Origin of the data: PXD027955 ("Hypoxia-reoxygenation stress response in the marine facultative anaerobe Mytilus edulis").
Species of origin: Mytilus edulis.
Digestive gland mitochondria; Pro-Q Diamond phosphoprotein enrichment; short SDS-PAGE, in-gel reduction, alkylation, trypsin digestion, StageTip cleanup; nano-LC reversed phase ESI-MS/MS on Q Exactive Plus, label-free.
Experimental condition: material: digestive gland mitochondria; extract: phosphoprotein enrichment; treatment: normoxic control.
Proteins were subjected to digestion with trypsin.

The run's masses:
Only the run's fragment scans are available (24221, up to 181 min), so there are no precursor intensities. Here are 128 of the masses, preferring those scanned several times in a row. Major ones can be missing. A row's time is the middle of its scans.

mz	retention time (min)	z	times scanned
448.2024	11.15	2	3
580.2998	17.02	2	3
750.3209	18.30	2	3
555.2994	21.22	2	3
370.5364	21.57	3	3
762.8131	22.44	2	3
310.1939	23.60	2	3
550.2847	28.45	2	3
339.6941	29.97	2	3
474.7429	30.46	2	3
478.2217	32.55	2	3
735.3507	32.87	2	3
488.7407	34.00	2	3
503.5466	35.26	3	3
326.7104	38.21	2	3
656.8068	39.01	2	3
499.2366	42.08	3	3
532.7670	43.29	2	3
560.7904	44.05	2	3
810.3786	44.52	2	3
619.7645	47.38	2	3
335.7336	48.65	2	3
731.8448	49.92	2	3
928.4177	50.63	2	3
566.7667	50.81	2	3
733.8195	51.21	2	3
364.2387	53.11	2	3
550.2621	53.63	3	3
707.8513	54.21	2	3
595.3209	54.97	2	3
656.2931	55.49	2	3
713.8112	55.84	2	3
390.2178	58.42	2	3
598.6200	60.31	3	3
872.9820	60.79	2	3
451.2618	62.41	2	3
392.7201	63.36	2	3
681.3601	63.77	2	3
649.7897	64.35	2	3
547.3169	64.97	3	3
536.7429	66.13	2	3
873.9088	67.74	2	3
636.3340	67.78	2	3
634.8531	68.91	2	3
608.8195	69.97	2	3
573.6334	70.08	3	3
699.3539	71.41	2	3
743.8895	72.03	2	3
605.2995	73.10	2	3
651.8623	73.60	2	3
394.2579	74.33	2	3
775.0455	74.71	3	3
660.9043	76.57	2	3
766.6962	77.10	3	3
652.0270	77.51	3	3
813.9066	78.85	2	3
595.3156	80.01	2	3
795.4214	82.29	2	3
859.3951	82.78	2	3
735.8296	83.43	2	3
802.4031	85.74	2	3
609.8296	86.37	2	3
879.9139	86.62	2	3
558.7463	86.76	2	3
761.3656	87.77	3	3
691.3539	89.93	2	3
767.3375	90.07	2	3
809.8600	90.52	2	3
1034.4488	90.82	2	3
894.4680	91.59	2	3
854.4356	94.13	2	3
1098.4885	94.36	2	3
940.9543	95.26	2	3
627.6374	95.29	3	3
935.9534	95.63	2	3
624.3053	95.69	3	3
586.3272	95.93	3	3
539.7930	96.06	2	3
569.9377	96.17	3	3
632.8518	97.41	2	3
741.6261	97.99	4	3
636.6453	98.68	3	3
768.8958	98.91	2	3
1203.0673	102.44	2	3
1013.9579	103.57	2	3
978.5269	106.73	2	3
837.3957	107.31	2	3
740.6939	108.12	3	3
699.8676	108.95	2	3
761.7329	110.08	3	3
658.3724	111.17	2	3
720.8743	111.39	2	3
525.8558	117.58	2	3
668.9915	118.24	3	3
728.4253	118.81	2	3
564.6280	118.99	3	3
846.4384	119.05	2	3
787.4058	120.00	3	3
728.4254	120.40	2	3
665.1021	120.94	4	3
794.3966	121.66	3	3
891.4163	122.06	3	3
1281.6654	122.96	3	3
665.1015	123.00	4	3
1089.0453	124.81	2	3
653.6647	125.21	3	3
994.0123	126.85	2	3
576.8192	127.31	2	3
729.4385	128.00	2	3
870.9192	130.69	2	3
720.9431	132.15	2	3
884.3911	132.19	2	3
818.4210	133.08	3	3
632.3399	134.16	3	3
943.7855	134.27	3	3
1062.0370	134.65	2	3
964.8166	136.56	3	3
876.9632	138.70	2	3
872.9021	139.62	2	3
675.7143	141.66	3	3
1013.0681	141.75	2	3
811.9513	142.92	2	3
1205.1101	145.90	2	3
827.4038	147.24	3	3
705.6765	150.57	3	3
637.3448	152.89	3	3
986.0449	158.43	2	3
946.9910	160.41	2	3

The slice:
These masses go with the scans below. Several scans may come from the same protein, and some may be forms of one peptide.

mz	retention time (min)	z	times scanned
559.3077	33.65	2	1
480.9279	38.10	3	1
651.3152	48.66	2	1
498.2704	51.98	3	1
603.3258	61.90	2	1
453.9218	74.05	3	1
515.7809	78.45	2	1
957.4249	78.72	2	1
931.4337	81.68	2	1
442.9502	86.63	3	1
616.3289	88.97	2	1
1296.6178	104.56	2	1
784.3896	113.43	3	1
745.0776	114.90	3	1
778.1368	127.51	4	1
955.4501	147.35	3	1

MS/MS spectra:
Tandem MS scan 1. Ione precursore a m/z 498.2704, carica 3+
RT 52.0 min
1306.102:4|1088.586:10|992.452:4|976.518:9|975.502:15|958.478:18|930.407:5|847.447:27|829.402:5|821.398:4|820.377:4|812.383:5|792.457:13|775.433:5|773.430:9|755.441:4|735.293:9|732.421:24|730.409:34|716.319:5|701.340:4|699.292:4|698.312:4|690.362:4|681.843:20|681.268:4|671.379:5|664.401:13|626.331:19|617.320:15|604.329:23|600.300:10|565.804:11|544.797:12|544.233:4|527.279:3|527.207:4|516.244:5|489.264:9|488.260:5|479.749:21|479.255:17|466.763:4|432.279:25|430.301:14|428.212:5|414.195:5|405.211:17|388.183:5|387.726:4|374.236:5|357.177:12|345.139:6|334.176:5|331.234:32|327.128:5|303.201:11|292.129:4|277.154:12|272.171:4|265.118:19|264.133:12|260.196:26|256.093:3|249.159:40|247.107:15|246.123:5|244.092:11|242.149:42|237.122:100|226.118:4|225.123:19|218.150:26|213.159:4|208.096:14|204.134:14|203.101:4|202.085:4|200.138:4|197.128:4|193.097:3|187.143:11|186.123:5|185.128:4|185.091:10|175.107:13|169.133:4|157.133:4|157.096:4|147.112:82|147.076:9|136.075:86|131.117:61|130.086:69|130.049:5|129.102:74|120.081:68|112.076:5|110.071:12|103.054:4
Labelled peaks:
129.10,y1-H2O
130.09,y1-NH3
136.08,imm Y
147.11,y1
157.13,int. AI-CO
185.13,int. AI
186.12,int. KG
225.12,b2-NH3
242.15,b2
244.09,int. QD
249.16,int. YL-CO
260.20,y2
264.13,int. QY-CO
277.15,int. YL
292.13,int. QY
331.23,y3
345.14,int. GDTA
357.18,int. LQD
388.18,b3-NH3
405.21,b3
432.28,y4
479.26,y9-H2O 2+
479.75,y9-NH3 2+
488.26,y9 2+
544.80,y10 2+
604.33,y6
626.33,y11 2+
681.84,y12-NH3 2+
690.36,y12 2+
732.42,y7
847.45,y8
958.48,y9-NH3
975.50,y9
1088.59,y10
Candidate: LQYLQDKGDTAIK
Assignment confidence: confident
Alternatives: none
From: Ras GTPase-activating-like protein IQGAP1,Ras GTPase-activating-like protein IQGAP3,Ras GTPase-activating-like protein IQGAP2 (MEDL_30399, A0A8S3S8P5)

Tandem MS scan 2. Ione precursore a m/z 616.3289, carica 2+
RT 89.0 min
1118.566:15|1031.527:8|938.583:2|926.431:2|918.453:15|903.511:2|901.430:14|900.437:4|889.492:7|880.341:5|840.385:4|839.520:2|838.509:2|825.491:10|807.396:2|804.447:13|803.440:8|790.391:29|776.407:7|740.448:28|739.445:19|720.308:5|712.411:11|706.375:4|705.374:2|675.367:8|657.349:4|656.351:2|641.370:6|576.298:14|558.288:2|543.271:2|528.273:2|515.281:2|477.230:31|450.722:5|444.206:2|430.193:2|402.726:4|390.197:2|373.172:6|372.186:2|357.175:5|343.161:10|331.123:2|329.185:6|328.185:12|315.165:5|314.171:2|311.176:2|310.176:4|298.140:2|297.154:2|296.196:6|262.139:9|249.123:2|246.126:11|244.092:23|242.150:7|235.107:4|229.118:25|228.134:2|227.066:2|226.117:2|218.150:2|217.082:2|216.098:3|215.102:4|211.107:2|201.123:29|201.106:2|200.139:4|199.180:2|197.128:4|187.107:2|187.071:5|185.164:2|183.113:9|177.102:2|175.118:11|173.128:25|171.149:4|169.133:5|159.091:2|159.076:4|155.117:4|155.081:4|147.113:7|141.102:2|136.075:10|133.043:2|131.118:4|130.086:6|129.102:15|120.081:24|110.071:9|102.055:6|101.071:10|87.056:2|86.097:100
Labelled peaks:
86.10,imm L/I
101.07,imm Q
129.10,y1-H2O
130.09,y1-NH3
147.11,y1
173.13,a2
183.11,b2-H2O
187.11,int. VS
201.12,b2
215.10,int. DV
216.10,int. SQ
242.15,int. LQ
244.09,int. QD
262.14,y2
296.20,b3-H2O
297.15,int. VSQ-H2O
314.17,int. DVV
315.17,int. VSQ
329.19,y6-H2O 2+
331.12,int. SQD
343.16,int. QDV
357.18,int. LQD
372.19,y3-H2O
373.17,y3-NH3
390.20,y3
430.19,int. VSQD
444.21,int. SLQD
450.72,y8-H2O 2+
477.23,y4
558.29,y5-H2O
576.30,y5
657.35,y6-H2O
675.37,y6
790.39,y7
900.44,y8-H2O
901.43,y8-NH3
918.45,y8
1031.53,y9
1118.57,y10
Candidate: ISLQDVVSQDK
Assignment confidence: confident
Alternatives: none
From: Ras GTPase-activating-like protein IQGAP1,Ras GTPase-activating-like protein IQGAP3,Ras GTPase-activating-like protein IQGAP2 (MEDL_30399, A0A8S3S8P5)

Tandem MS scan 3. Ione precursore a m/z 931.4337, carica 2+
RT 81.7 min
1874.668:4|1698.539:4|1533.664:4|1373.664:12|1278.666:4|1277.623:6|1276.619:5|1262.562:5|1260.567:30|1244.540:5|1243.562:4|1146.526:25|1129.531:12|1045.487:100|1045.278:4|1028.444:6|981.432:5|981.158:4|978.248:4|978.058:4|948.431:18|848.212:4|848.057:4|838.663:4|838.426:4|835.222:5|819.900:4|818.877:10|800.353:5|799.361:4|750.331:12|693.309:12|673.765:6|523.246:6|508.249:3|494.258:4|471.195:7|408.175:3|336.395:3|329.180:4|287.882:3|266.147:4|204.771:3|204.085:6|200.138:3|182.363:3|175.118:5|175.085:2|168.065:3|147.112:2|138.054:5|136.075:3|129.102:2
Labelled peaks:
175.12,y1
200.14,a3
329.18,b4
471.20,b5-H2O
523.25,y10 2+
693.31,y6
750.33,y7
799.36,b8-H2O
800.35,b8-NH3
948.43,y9
1028.44,y10-NH3
1045.49,y10
1146.53,y11
1260.57,y12
1373.66,y13
Candidate: GGLTC(cam)LNTPPTGPGFGC(cam)R
Assignment confidence: confident
Alternatives: none
From: NDUFV2 (MEDL_39194, A0A8S3T3R2)

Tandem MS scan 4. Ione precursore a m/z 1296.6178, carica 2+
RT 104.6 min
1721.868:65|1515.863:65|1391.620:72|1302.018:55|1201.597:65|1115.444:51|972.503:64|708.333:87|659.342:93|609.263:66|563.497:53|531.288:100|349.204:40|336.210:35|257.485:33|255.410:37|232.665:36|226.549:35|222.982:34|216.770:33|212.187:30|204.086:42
Labelled peaks:
531.29,y5
609.26,b5
659.34,y6
708.33,b6
972.50,y9
1115.44,b9
1201.60,y11
1391.62,b11
1721.87,y15
Candidate: NLEHDVYDEYLTQAEIQGNVNK
Assignment confidence: probable
Alternatives: none
From: Ras GTPase-activating-like protein IQGAP1,Ras GTPase-activating-like protein IQGAP3,Ras GTPase-activating-like protein IQGAP2 (MEDL_30399, A0A8S3S8P5)

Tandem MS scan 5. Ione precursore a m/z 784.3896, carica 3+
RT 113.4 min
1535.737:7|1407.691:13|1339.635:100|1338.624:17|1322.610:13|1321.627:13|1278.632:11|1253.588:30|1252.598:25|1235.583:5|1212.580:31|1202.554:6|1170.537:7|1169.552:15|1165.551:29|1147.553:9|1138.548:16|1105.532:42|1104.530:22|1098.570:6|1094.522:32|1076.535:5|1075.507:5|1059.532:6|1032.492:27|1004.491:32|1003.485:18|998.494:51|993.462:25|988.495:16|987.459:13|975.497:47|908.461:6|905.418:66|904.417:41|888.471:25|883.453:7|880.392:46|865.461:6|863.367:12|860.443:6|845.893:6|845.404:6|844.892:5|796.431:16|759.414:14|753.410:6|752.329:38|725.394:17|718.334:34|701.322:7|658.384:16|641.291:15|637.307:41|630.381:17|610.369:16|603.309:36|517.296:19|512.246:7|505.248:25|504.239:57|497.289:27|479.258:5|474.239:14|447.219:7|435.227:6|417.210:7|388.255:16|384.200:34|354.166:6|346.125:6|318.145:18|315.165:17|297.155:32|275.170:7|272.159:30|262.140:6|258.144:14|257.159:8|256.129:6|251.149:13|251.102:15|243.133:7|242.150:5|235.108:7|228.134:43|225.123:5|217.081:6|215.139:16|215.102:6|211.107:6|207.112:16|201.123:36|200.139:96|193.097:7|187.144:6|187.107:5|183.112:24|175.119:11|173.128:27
Labelled peaks:
257.16,y2-H2O
258.14,y2-NH3
275.17,y2
346.13,int. SEE
384.20,b3
388.26,y3
479.26,int. HLLD
497.29,b4
517.30,y4
610.37,b5
630.38,y5
725.39,b6
759.41,y6
796.43,b7
865.46,b8-H2O
883.45,b8
888.47,y7
975.50,y8
998.49,b9
1138.55,y9
1212.58,b11
1235.58,y10-H2O
1253.59,y10
Candidate: FVHLLDASDVDYSEEIELQK at M+1
Assignment confidence: confident
Alternatives: none
From: Ras GTPase-activating-like protein IQGAP1,Ras GTPase-activating-like protein IQGAP3,Ras GTPase-activating-like protein IQGAP2 (MEDL_30399, A0A8S3S8P5)

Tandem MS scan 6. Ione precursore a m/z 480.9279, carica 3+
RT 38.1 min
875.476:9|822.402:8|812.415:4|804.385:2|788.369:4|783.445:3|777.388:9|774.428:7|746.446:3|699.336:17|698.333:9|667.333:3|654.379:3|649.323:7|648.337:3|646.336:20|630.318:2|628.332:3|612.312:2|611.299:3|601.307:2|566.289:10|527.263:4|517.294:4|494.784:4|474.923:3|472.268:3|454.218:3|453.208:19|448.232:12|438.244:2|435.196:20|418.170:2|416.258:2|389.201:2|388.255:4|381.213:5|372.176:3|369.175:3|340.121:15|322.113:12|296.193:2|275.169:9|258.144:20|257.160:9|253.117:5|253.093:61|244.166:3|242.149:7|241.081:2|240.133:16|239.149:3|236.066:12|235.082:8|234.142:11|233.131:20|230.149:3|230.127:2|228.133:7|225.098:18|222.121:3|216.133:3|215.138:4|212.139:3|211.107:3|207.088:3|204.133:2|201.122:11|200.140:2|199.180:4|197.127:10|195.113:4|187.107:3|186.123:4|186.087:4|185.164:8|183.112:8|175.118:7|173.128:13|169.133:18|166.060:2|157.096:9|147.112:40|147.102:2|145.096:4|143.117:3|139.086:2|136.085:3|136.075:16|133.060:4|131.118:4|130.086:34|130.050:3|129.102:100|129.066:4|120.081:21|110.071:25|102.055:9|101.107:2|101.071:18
Labelled peaks:
101.07,imm Q
101.11,imm K
102.06,imm E
110.07,imm H
129.10,y1-H2O
130.09,y1-NH3
147.11,y1
173.13,int. SL-CO
183.11,int. SL-H2O
197.13,int. LT-H2O
201.12,int. SL
212.14,int. TK-H2O
215.14,int. LT
225.10,a2
230.15,int. TK
235.08,b2-H2O
242.15,int. IQ
253.09,b2
257.16,y2-H2O
258.14,y2-NH3
275.17,y2
322.11,b3-H2O
340.12,b3
372.18,int. EEI
388.26,y3
435.20,b4-H2O
438.24,y7 2+
453.21,b4
454.22,b8-NH3 2+
474.92,p-H2O 3+
494.78,y8 2+
517.29,y4
527.26,b9 2+
566.29,b5
628.33,y5-H2O
646.34,y5
649.32,b6-H2O
654.38,y11-H2O 2+
667.33,b6
774.43,y6
875.48,y7
Candidate: DHSLLTKEEIQK
Assignment confidence: confident
Alternatives: none
From: Ras GTPase-activating-like protein IQGAP1,Ras GTPase-activating-like protein IQGAP3,Ras GTPase-activating-like protein IQGAP2 (MEDL_30399, A0A8S3S8P5)

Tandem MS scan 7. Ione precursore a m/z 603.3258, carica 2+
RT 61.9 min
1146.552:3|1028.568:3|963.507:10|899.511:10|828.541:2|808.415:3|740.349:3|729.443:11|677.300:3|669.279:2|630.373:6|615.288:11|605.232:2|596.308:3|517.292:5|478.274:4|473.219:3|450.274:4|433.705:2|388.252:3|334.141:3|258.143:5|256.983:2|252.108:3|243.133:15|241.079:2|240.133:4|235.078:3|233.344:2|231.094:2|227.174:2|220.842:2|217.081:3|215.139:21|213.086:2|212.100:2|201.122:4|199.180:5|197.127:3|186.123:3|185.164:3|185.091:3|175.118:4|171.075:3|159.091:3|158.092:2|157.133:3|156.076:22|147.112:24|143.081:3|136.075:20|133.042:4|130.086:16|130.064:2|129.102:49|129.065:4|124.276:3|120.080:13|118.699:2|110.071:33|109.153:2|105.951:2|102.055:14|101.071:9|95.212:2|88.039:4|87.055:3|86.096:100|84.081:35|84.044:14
Labelled peaks:
84.04,imm E-H2O
84.08,imm K-NH3
86.10,imm L/I
101.07,imm Q
102.06,imm E
129.10,y1-H2O
130.09,y1-NH3
147.11,y1
215.14,a2
243.13,b2
258.14,y2-NH3
334.14,int. SM(ox)V
388.25,y3
517.29,y4
630.37,y5
729.44,y6
899.51,y8-CH4SO
963.51,y8
Candidate: IESM(ox)VIELQK
Assignment confidence: confident
Alternatives: none
From: Peroxisomal membrane protein PEX14 (MEDL_43298, A0A8S3TNN7)

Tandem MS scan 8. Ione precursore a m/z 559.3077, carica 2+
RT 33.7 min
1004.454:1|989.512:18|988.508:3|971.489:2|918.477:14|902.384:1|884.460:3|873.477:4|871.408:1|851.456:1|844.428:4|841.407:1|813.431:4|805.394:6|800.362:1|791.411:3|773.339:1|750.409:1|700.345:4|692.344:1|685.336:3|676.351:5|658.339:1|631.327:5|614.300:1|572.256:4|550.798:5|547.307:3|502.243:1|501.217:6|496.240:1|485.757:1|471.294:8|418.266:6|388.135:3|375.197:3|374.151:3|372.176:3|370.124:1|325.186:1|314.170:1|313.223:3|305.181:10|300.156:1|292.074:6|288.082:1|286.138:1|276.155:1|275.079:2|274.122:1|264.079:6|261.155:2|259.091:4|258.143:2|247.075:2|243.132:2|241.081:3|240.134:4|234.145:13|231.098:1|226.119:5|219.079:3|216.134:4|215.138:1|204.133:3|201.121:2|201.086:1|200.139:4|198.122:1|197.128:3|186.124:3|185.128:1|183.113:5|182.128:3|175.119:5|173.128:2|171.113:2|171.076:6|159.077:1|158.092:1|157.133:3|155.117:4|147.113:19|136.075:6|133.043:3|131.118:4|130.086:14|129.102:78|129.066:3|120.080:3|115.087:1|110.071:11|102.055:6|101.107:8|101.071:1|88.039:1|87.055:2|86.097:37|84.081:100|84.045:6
Labelled peaks:
84.05,imm E-H2O
84.08,imm K-NH3
86.10,imm L/I
101.11,a1
102.06,imm E
129.10,y1-H2O
130.09,y1-NH3
147.11,y1
182.13,b2-H2O
183.11,b2-NH3
200.14,b2
216.13,y2-H2O
234.15,y2
305.18,y3
313.22,b3
314.17,int. ALE
370.12,int. EEE-H2O
372.18,int. LEE
388.14,int. EEE
418.27,y4
501.22,int. LEEE
547.31,y5
550.80,p-NH3 2+
658.34,y6-H2O
676.35,y6
700.35,b6
805.39,y7
813.43,b7
918.48,y8
989.51,y9
Candidate: KALEEEIASK
Assignment confidence: confident
Alternatives: none
From: Ras GTPase-activating-like protein IQGAP1,Ras GTPase-activating-like protein IQGAP3,Ras GTPase-activating-like protein IQGAP2 (MEDL_30399, A0A8S3S8P5)

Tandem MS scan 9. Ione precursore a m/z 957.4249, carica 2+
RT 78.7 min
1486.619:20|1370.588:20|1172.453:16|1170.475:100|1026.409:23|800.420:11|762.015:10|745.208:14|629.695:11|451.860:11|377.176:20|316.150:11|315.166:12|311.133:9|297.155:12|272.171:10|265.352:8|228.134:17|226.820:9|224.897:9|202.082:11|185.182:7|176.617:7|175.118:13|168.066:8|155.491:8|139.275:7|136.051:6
Labelled peaks:
175.12,y1
202.08,int. NS
228.13,b2
297.16,b3-H2O
315.17,b3
316.15,int. SLD
377.18,y3
800.42,b8
1026.41,y9
1170.48,y11
1370.59,y13
Candidate: INSLDSLGSSC(cam)SSIDSDR at M+1
Assignment confidence: probable
Alternatives: none
From: NFKBIA (MEDL_51218, A0A8S3U5P2)

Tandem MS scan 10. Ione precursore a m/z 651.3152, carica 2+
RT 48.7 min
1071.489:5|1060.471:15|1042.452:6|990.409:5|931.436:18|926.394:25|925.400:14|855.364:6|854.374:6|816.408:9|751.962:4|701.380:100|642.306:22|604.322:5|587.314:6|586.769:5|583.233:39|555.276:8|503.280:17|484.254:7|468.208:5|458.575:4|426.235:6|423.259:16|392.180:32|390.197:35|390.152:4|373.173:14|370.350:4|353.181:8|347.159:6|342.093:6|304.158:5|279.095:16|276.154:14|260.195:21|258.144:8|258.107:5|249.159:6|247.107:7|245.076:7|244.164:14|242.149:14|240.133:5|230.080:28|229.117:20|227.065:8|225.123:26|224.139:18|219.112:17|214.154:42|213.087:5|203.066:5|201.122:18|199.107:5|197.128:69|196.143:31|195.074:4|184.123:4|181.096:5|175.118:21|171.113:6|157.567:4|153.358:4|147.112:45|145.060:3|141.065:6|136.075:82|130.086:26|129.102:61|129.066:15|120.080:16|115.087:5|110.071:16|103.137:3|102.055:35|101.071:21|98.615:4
Labelled peaks:
101.07,a1
102.06,imm E
129.10,y1-H2O
130.09,y1-NH3
147.11,y1
171.11,int. PT-CO
181.10,int. PT-H2O
199.11,int. PT
213.09,int. DP
214.15,a2
224.14,b2-H2O
225.12,b2-NH3
227.07,int. ED-H2O
242.15,b2
245.08,int. ED
258.14,y2-H2O
276.15,y2
353.18,b3-H2O
373.17,y3-NH3
390.20,y3
426.24,int. PTLN
468.21,b4-H2O
503.28,y4
555.28,int. PTLNE
583.23,b5-H2O
604.32,y5
642.31,p-H2O 2+
701.38,y6
816.41,y7
931.44,y8
1060.47,y9
Candidate: QLEDDPTLNEK
Assignment confidence: confident
Alternatives: none
From: Sodium/hydrogen exchanger (MEDL_45495, A0A8S3TGW1)

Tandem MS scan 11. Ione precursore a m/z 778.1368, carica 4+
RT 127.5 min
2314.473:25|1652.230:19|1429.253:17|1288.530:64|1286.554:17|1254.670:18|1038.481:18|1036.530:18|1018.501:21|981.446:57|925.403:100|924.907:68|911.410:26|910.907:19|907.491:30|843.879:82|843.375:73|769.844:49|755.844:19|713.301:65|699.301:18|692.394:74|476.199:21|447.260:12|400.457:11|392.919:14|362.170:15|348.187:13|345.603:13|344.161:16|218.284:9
Labelled peaks:
344.16,int. PTY-H2O
362.17,int. PTY
692.39,y6
713.30,b11 2+
769.84,b12 2+
843.38,b13 2+
843.88,b13 2+ 13C
907.49,y8
924.91,b14 2+
925.40,b14 2+ 13C
981.45,b15 2+
1018.50,y9-NH3
1288.53,b10
Candidate: DC(cam)HDRLEAYQHLFYLLQTNPTYLAK
Assignment confidence: probable
Alternatives: none
From: Ras GTPase-activating-like protein IQGAP1,Ras GTPase-activating-like protein IQGAP3,Ras GTPase-activating-like protein IQGAP2 (MEDL_30399, A0A8S3S8P5)

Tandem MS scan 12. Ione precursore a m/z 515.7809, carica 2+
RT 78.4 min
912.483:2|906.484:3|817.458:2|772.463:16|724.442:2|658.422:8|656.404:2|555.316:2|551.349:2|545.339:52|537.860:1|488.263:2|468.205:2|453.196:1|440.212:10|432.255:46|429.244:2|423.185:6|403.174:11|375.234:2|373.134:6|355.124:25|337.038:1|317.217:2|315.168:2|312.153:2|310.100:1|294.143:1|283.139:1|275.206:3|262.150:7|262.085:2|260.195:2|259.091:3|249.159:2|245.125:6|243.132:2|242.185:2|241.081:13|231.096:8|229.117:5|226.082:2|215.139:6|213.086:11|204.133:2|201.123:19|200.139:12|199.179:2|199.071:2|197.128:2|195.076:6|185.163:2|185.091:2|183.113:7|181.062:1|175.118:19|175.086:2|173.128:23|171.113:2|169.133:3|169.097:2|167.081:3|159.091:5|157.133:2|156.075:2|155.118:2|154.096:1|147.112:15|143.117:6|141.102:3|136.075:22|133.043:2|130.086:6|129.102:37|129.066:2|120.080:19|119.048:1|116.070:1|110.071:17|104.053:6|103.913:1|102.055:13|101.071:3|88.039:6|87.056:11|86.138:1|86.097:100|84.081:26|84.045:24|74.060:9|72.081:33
Labelled peaks:
84.05,imm E-H2O
86.10,imm L/I
87.06,imm N
102.06,a1
143.12,int. LG-CO
171.11,int. LG
173.13,int. LS-CO
175.12,y1
183.11,int. LS-H2O
201.12,int. LS
231.10,a2
241.08,b2-H2O
245.13,y2-NH3
259.09,b2
262.15,y2
355.12,b3-H2O
373.13,b3
375.23,y3
432.26,y4
468.21,b4-H2O
545.34,y5
658.42,y6
772.46,y7
Candidate: EENILGLSR
Assignment confidence: confident
Alternatives: none
From: CPD (MEDL_19239, A0A8S3RDM3)

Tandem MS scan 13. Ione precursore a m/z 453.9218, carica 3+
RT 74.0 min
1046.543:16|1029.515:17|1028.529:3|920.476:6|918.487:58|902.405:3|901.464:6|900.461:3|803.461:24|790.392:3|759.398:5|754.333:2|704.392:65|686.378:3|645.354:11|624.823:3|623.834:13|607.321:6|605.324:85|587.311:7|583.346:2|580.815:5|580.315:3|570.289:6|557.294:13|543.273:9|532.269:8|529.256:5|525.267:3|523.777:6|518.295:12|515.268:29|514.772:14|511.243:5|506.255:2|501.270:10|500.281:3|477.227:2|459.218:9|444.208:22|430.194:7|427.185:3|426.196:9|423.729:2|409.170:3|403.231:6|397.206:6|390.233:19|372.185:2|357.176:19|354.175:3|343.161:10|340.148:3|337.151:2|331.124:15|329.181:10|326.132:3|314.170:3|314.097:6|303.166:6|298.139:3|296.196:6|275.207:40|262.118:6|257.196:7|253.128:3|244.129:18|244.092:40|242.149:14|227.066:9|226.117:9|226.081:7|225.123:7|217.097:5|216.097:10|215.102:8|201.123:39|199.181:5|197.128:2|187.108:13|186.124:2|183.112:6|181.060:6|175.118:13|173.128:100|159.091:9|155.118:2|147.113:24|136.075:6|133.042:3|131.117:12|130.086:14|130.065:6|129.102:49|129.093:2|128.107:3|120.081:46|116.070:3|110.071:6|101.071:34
Relative to scan 2, the neutral mass is about 128.10 Da heavier. The peaks in common include scan 2's b2 and y1. Shifted by that mass: that scan's y2 to 390.23 (y3 here), y3 to 518.30 (y4 here), y4 to 605.32 (y5 here), y5 to 704.39 (y6 here), y6 to 803.46 (y7 here).
Labelled peaks:
101.07,imm Q
129.10,y1-H2O
130.09,y1-NH3
147.11,y1
173.13,a2
183.11,b2-H2O
187.11,y3-NH3 2+
201.12,b2
215.10,int. DV
216.10,int. SQ
242.15,int. LQ
244.09,int. QD
244.13,int. DK
257.20,y2-H2O
275.21,y2
296.20,b3-H2O
303.17,y5 2+
314.17,int. DVV
329.18,int. SLQ
331.12,int. SQD
343.16,int. QDV
357.18,int. LQD
372.19,int. QDK
390.23,y3
430.19,int. VSQD
444.21,int. SLQD
459.22,int. SQDK
500.28,y4-H2O
501.27,y4-NH3
514.77,y9-H2O 2+
515.27,y9-NH3 2+
518.30,y4
523.78,y9 2+
557.29,b5
580.32,y10 2+
587.31,y5-H2O
605.32,y5
607.32,b11 2+
623.83,y11 2+
686.38,y6-H2O
704.39,y6
803.46,y7
901.46,y8-NH3
918.49,y8
1028.53,y9-H2O
1029.52,y9-NH3
1046.54,y9
Candidate: ISLQDVVSQDKK
Assignment confidence: confident
Alternatives: none
From: Ras GTPase-activating-like protein IQGAP1,Ras GTPase-activating-like protein IQGAP3,Ras GTPase-activating-like protein IQGAP2 (MEDL_30399, A0A8S3S8P5)

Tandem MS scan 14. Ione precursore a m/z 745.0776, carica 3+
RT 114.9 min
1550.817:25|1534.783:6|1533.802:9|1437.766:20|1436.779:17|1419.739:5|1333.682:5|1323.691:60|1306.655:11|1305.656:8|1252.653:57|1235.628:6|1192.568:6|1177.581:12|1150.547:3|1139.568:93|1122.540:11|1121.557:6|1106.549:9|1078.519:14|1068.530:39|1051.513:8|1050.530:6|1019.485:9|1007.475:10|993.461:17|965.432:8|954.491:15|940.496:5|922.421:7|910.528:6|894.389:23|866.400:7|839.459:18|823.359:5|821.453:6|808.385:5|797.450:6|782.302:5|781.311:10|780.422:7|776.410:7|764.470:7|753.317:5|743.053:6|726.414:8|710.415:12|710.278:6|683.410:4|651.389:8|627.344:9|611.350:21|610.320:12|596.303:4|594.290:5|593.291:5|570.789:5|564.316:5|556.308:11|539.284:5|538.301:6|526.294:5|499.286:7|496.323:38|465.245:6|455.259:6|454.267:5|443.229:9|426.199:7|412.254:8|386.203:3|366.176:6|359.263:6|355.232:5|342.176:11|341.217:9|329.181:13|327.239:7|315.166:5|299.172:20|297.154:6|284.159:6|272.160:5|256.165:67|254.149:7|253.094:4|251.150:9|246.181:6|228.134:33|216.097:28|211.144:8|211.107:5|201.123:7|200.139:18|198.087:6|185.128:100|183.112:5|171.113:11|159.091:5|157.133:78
Labelled peaks:
157.13,a2
171.11,int. AV
183.11,int. VT-H2O
185.13,b2
198.09,int. TN-H2O
200.14,int. NI-CO
201.12,int. VT
216.10,int. TN
228.13,int. NI
246.18,y2
251.15,int. HL
253.09,int. DH
254.15,int. AVT-H2O
256.17,b3
272.16,int. AVT
297.15,int. VTN-H2O
299.17,int. NLA
315.17,int. VTN
327.24,a4
329.18,int. TNI
341.22,int. INL
342.18,int. NIN
355.23,b4
359.26,y3
366.18,int. DHL
386.20,int. AVTN
412.25,int. INLA
455.26,int. NINL
465.25,int. VDHL
496.32,y4
611.35,y5
683.41,b7
710.42,y6
780.42,b8-NH3
797.45,b8
821.45,y7-H2O
839.46,y7
910.53,b9
954.49,y8
1050.53,y9-H2O
1051.51,y9-NH3
1068.53,y9
1121.56,y10-H2O
1122.54,y10-NH3
1139.57,y10
1235.63,y11-NH3
1252.65,y11
1306.66,y12-NH3
1323.69,y12
1419.74,y13-NH3
1436.78,y13
1533.80,y14-NH3
1550.82,y14
Candidate: ALAVTNINLAIANDEVDHLVK
Assignment confidence: confident
Alternatives: none
From: Ras GTPase-activating-like protein IQGAP1,Ras GTPase-activating-like protein IQGAP3,Ras GTPase-activating-like protein IQGAP2 (MEDL_30399, A0A8S3S8P5)

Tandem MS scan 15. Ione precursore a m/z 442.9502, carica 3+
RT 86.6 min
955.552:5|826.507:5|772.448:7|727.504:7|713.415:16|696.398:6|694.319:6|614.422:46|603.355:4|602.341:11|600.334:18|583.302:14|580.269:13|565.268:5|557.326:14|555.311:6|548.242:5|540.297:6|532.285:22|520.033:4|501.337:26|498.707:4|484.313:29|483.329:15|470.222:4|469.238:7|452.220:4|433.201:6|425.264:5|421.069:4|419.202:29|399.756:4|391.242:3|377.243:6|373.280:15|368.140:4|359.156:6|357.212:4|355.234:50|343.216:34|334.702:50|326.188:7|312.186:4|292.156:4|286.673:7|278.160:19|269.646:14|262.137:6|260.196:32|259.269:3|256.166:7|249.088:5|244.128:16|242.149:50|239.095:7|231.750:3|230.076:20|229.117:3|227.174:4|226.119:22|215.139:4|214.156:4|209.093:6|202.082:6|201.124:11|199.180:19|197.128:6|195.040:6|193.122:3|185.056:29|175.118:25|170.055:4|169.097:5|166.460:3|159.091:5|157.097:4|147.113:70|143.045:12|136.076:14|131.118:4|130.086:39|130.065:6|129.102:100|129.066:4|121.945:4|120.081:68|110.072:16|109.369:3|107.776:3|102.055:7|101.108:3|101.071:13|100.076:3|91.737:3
Labelled peaks:
101.07,imm Q
101.11,a1
129.10,y1-H2O
130.09,y1-NH3
147.11,y1
226.12,b2-H2O
244.13,b2
260.20,y2
292.16,b5-NH3 2+
355.23,int. LLQ
357.21,b6 2+
359.16,int. DKD
373.28,y3
469.24,b4-H2O
470.22,b4-NH3
483.33,y4-H2O
484.31,y4-NH3
501.34,y4
583.30,b5-NH3
600.33,b5
614.42,y5
696.40,b6-NH3
713.42,b6
727.50,y6
826.51,b7
Candidate: KDKDLLLQLLK
Assignment confidence: confident
Alternatives: none
From: Ras GTPase-activating-like protein IQGAP1,Ras GTPase-activating-like protein IQGAP3,Ras GTPase-activating-like protein IQGAP2 (MEDL_30399, A0A8S3S8P5)

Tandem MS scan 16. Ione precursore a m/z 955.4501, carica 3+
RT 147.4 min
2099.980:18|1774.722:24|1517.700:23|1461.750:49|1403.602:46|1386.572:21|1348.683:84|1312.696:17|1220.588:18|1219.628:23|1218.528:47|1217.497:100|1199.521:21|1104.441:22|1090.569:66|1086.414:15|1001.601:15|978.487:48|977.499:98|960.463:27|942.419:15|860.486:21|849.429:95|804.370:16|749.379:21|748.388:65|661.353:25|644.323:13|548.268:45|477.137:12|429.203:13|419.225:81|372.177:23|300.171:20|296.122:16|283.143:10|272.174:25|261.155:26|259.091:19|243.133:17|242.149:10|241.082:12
Labelled peaks:
242.15,int. IQ
243.13,int. EL
261.16,y2
272.17,int. LW-CO
300.17,int. LW
372.18,int. IEE
419.23,y4
548.27,y5
644.32,y6-NH3
661.35,y6
748.39,y7
849.43,y8
960.46,y9-NH3
977.50,y9
1086.41,b10-H2O
1090.57,y10
1104.44,b10
1199.52,b11-H2O
1217.50,b11
1219.63,y11
1348.68,y12
1386.57,b12-NH3
1403.60,b12
1461.75,y13
Candidate: EKETGDEDAELWIEEIQTSIESANK
Assignment confidence: confident
Alternatives: none
From: Ras GTPase-activating-like protein IQGAP1,Ras GTPase-activating-like protein IQGAP3,Ras GTPase-activating-like protein IQGAP2 (MEDL_30399, A0A8S3S8P5)

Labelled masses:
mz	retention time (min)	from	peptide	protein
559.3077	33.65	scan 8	KALEEEIASK	Ras GTPase-activating-like protein IQGAP1,Ras GTPase-activating-like protein IQGAP3,Ras GTPase-activating-like protein IQGAP2 (A0A8S3S8P5)
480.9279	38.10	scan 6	DHSLLTKEEIQK	Ras GTPase-activating-like protein IQGAP1,Ras GTPase-activating-like protein IQGAP3,Ras GTPase-activating-like protein IQGAP2 (A0A8S3S8P5)
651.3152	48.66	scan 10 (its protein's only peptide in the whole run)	QLEDDPTLNEK	Sodium/hydrogen exchanger (A0A8S3TGW1) (rests on one peptide)
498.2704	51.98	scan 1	LQYLQDKGDTAIK	Ras GTPase-activating-like protein IQGAP1,Ras GTPase-activating-like protein IQGAP3,Ras GTPase-activating-like protein IQGAP2 (A0A8S3S8P5)
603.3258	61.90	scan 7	IESM(ox)VIELQK	Peroxisomal membrane protein PEX14 (A0A8S3TNN7)
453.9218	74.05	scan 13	ISLQDVVSQDKK	Ras GTPase-activating-like protein IQGAP1,Ras GTPase-activating-like protein IQGAP3,Ras GTPase-activating-like protein IQGAP2 (A0A8S3S8P5)
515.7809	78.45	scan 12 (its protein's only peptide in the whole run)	EENILGLSR	CPD (A0A8S3RDM3) (rests on one peptide)
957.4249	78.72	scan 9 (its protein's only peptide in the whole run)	INSLDSLGSSC(cam)SSIDSDR at M+1	NFKBIA (A0A8S3U5P2) (rests on one peptide)
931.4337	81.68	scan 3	GGLTC(cam)LNTPPTGPGFGC(cam)R	NDUFV2 (A0A8S3T3R2)
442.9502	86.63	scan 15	KDKDLLLQLLK	Ras GTPase-activating-like protein IQGAP1,Ras GTPase-activating-like protein IQGAP3,Ras GTPase-activating-like protein IQGAP2 (A0A8S3S8P5)
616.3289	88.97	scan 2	ISLQDVVSQDK	Ras GTPase-activating-like protein IQGAP1,Ras GTPase-activating-like protein IQGAP3,Ras GTPase-activating-like protein IQGAP2 (A0A8S3S8P5)
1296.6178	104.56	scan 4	NLEHDVYDEYLTQAEIQGNVNK	Ras GTPase-activating-like protein IQGAP1,Ras GTPase-activating-like protein IQGAP3,Ras GTPase-activating-like protein IQGAP2 (A0A8S3S8P5)
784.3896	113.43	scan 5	FVHLLDASDVDYSEEIELQK at M+1	Ras GTPase-activating-like protein IQGAP1,Ras GTPase-activating-like protein IQGAP3,Ras GTPase-activating-like protein IQGAP2 (A0A8S3S8P5)
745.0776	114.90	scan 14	ALAVTNINLAIANDEVDHLVK	Ras GTPase-activating-like protein IQGAP1,Ras GTPase-activating-like protein IQGAP3,Ras GTPase-activating-like protein IQGAP2 (A0A8S3S8P5)
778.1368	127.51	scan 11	DC(cam)HDRLEAYQHLFYLLQTNPTYLAK	Ras GTPase-activating-like protein IQGAP1,Ras GTPase-activating-like protein IQGAP3,Ras GTPase-activating-like protein IQGAP2 (A0A8S3S8P5)
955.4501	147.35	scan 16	EKETGDEDAELWIEEIQTSIESANK	Ras GTPase-activating-like protein IQGAP1,Ras GTPase-activating-like protein IQGAP3,Ras GTPase-activating-like protein IQGAP2 (A0A8S3S8P5)

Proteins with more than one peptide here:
- Scans 1, 2, 4, 5, 6, 8, 11, 13, 14, 15 and 16: 11 peptides of Ras GTPase-activating-like protein IQGAP1,Ras GTPase-activating-like protein IQGAP3,Ras GTPase-activating-like protein IQGAP2 (MEDL_30399, A0A8S3S8P5). These scans cover residues 157-178, 195-205, 267-287, 400-424, 507-518, 590-602, 663-682, 716-727, 747-771 and 811-820 of its 1441 residues.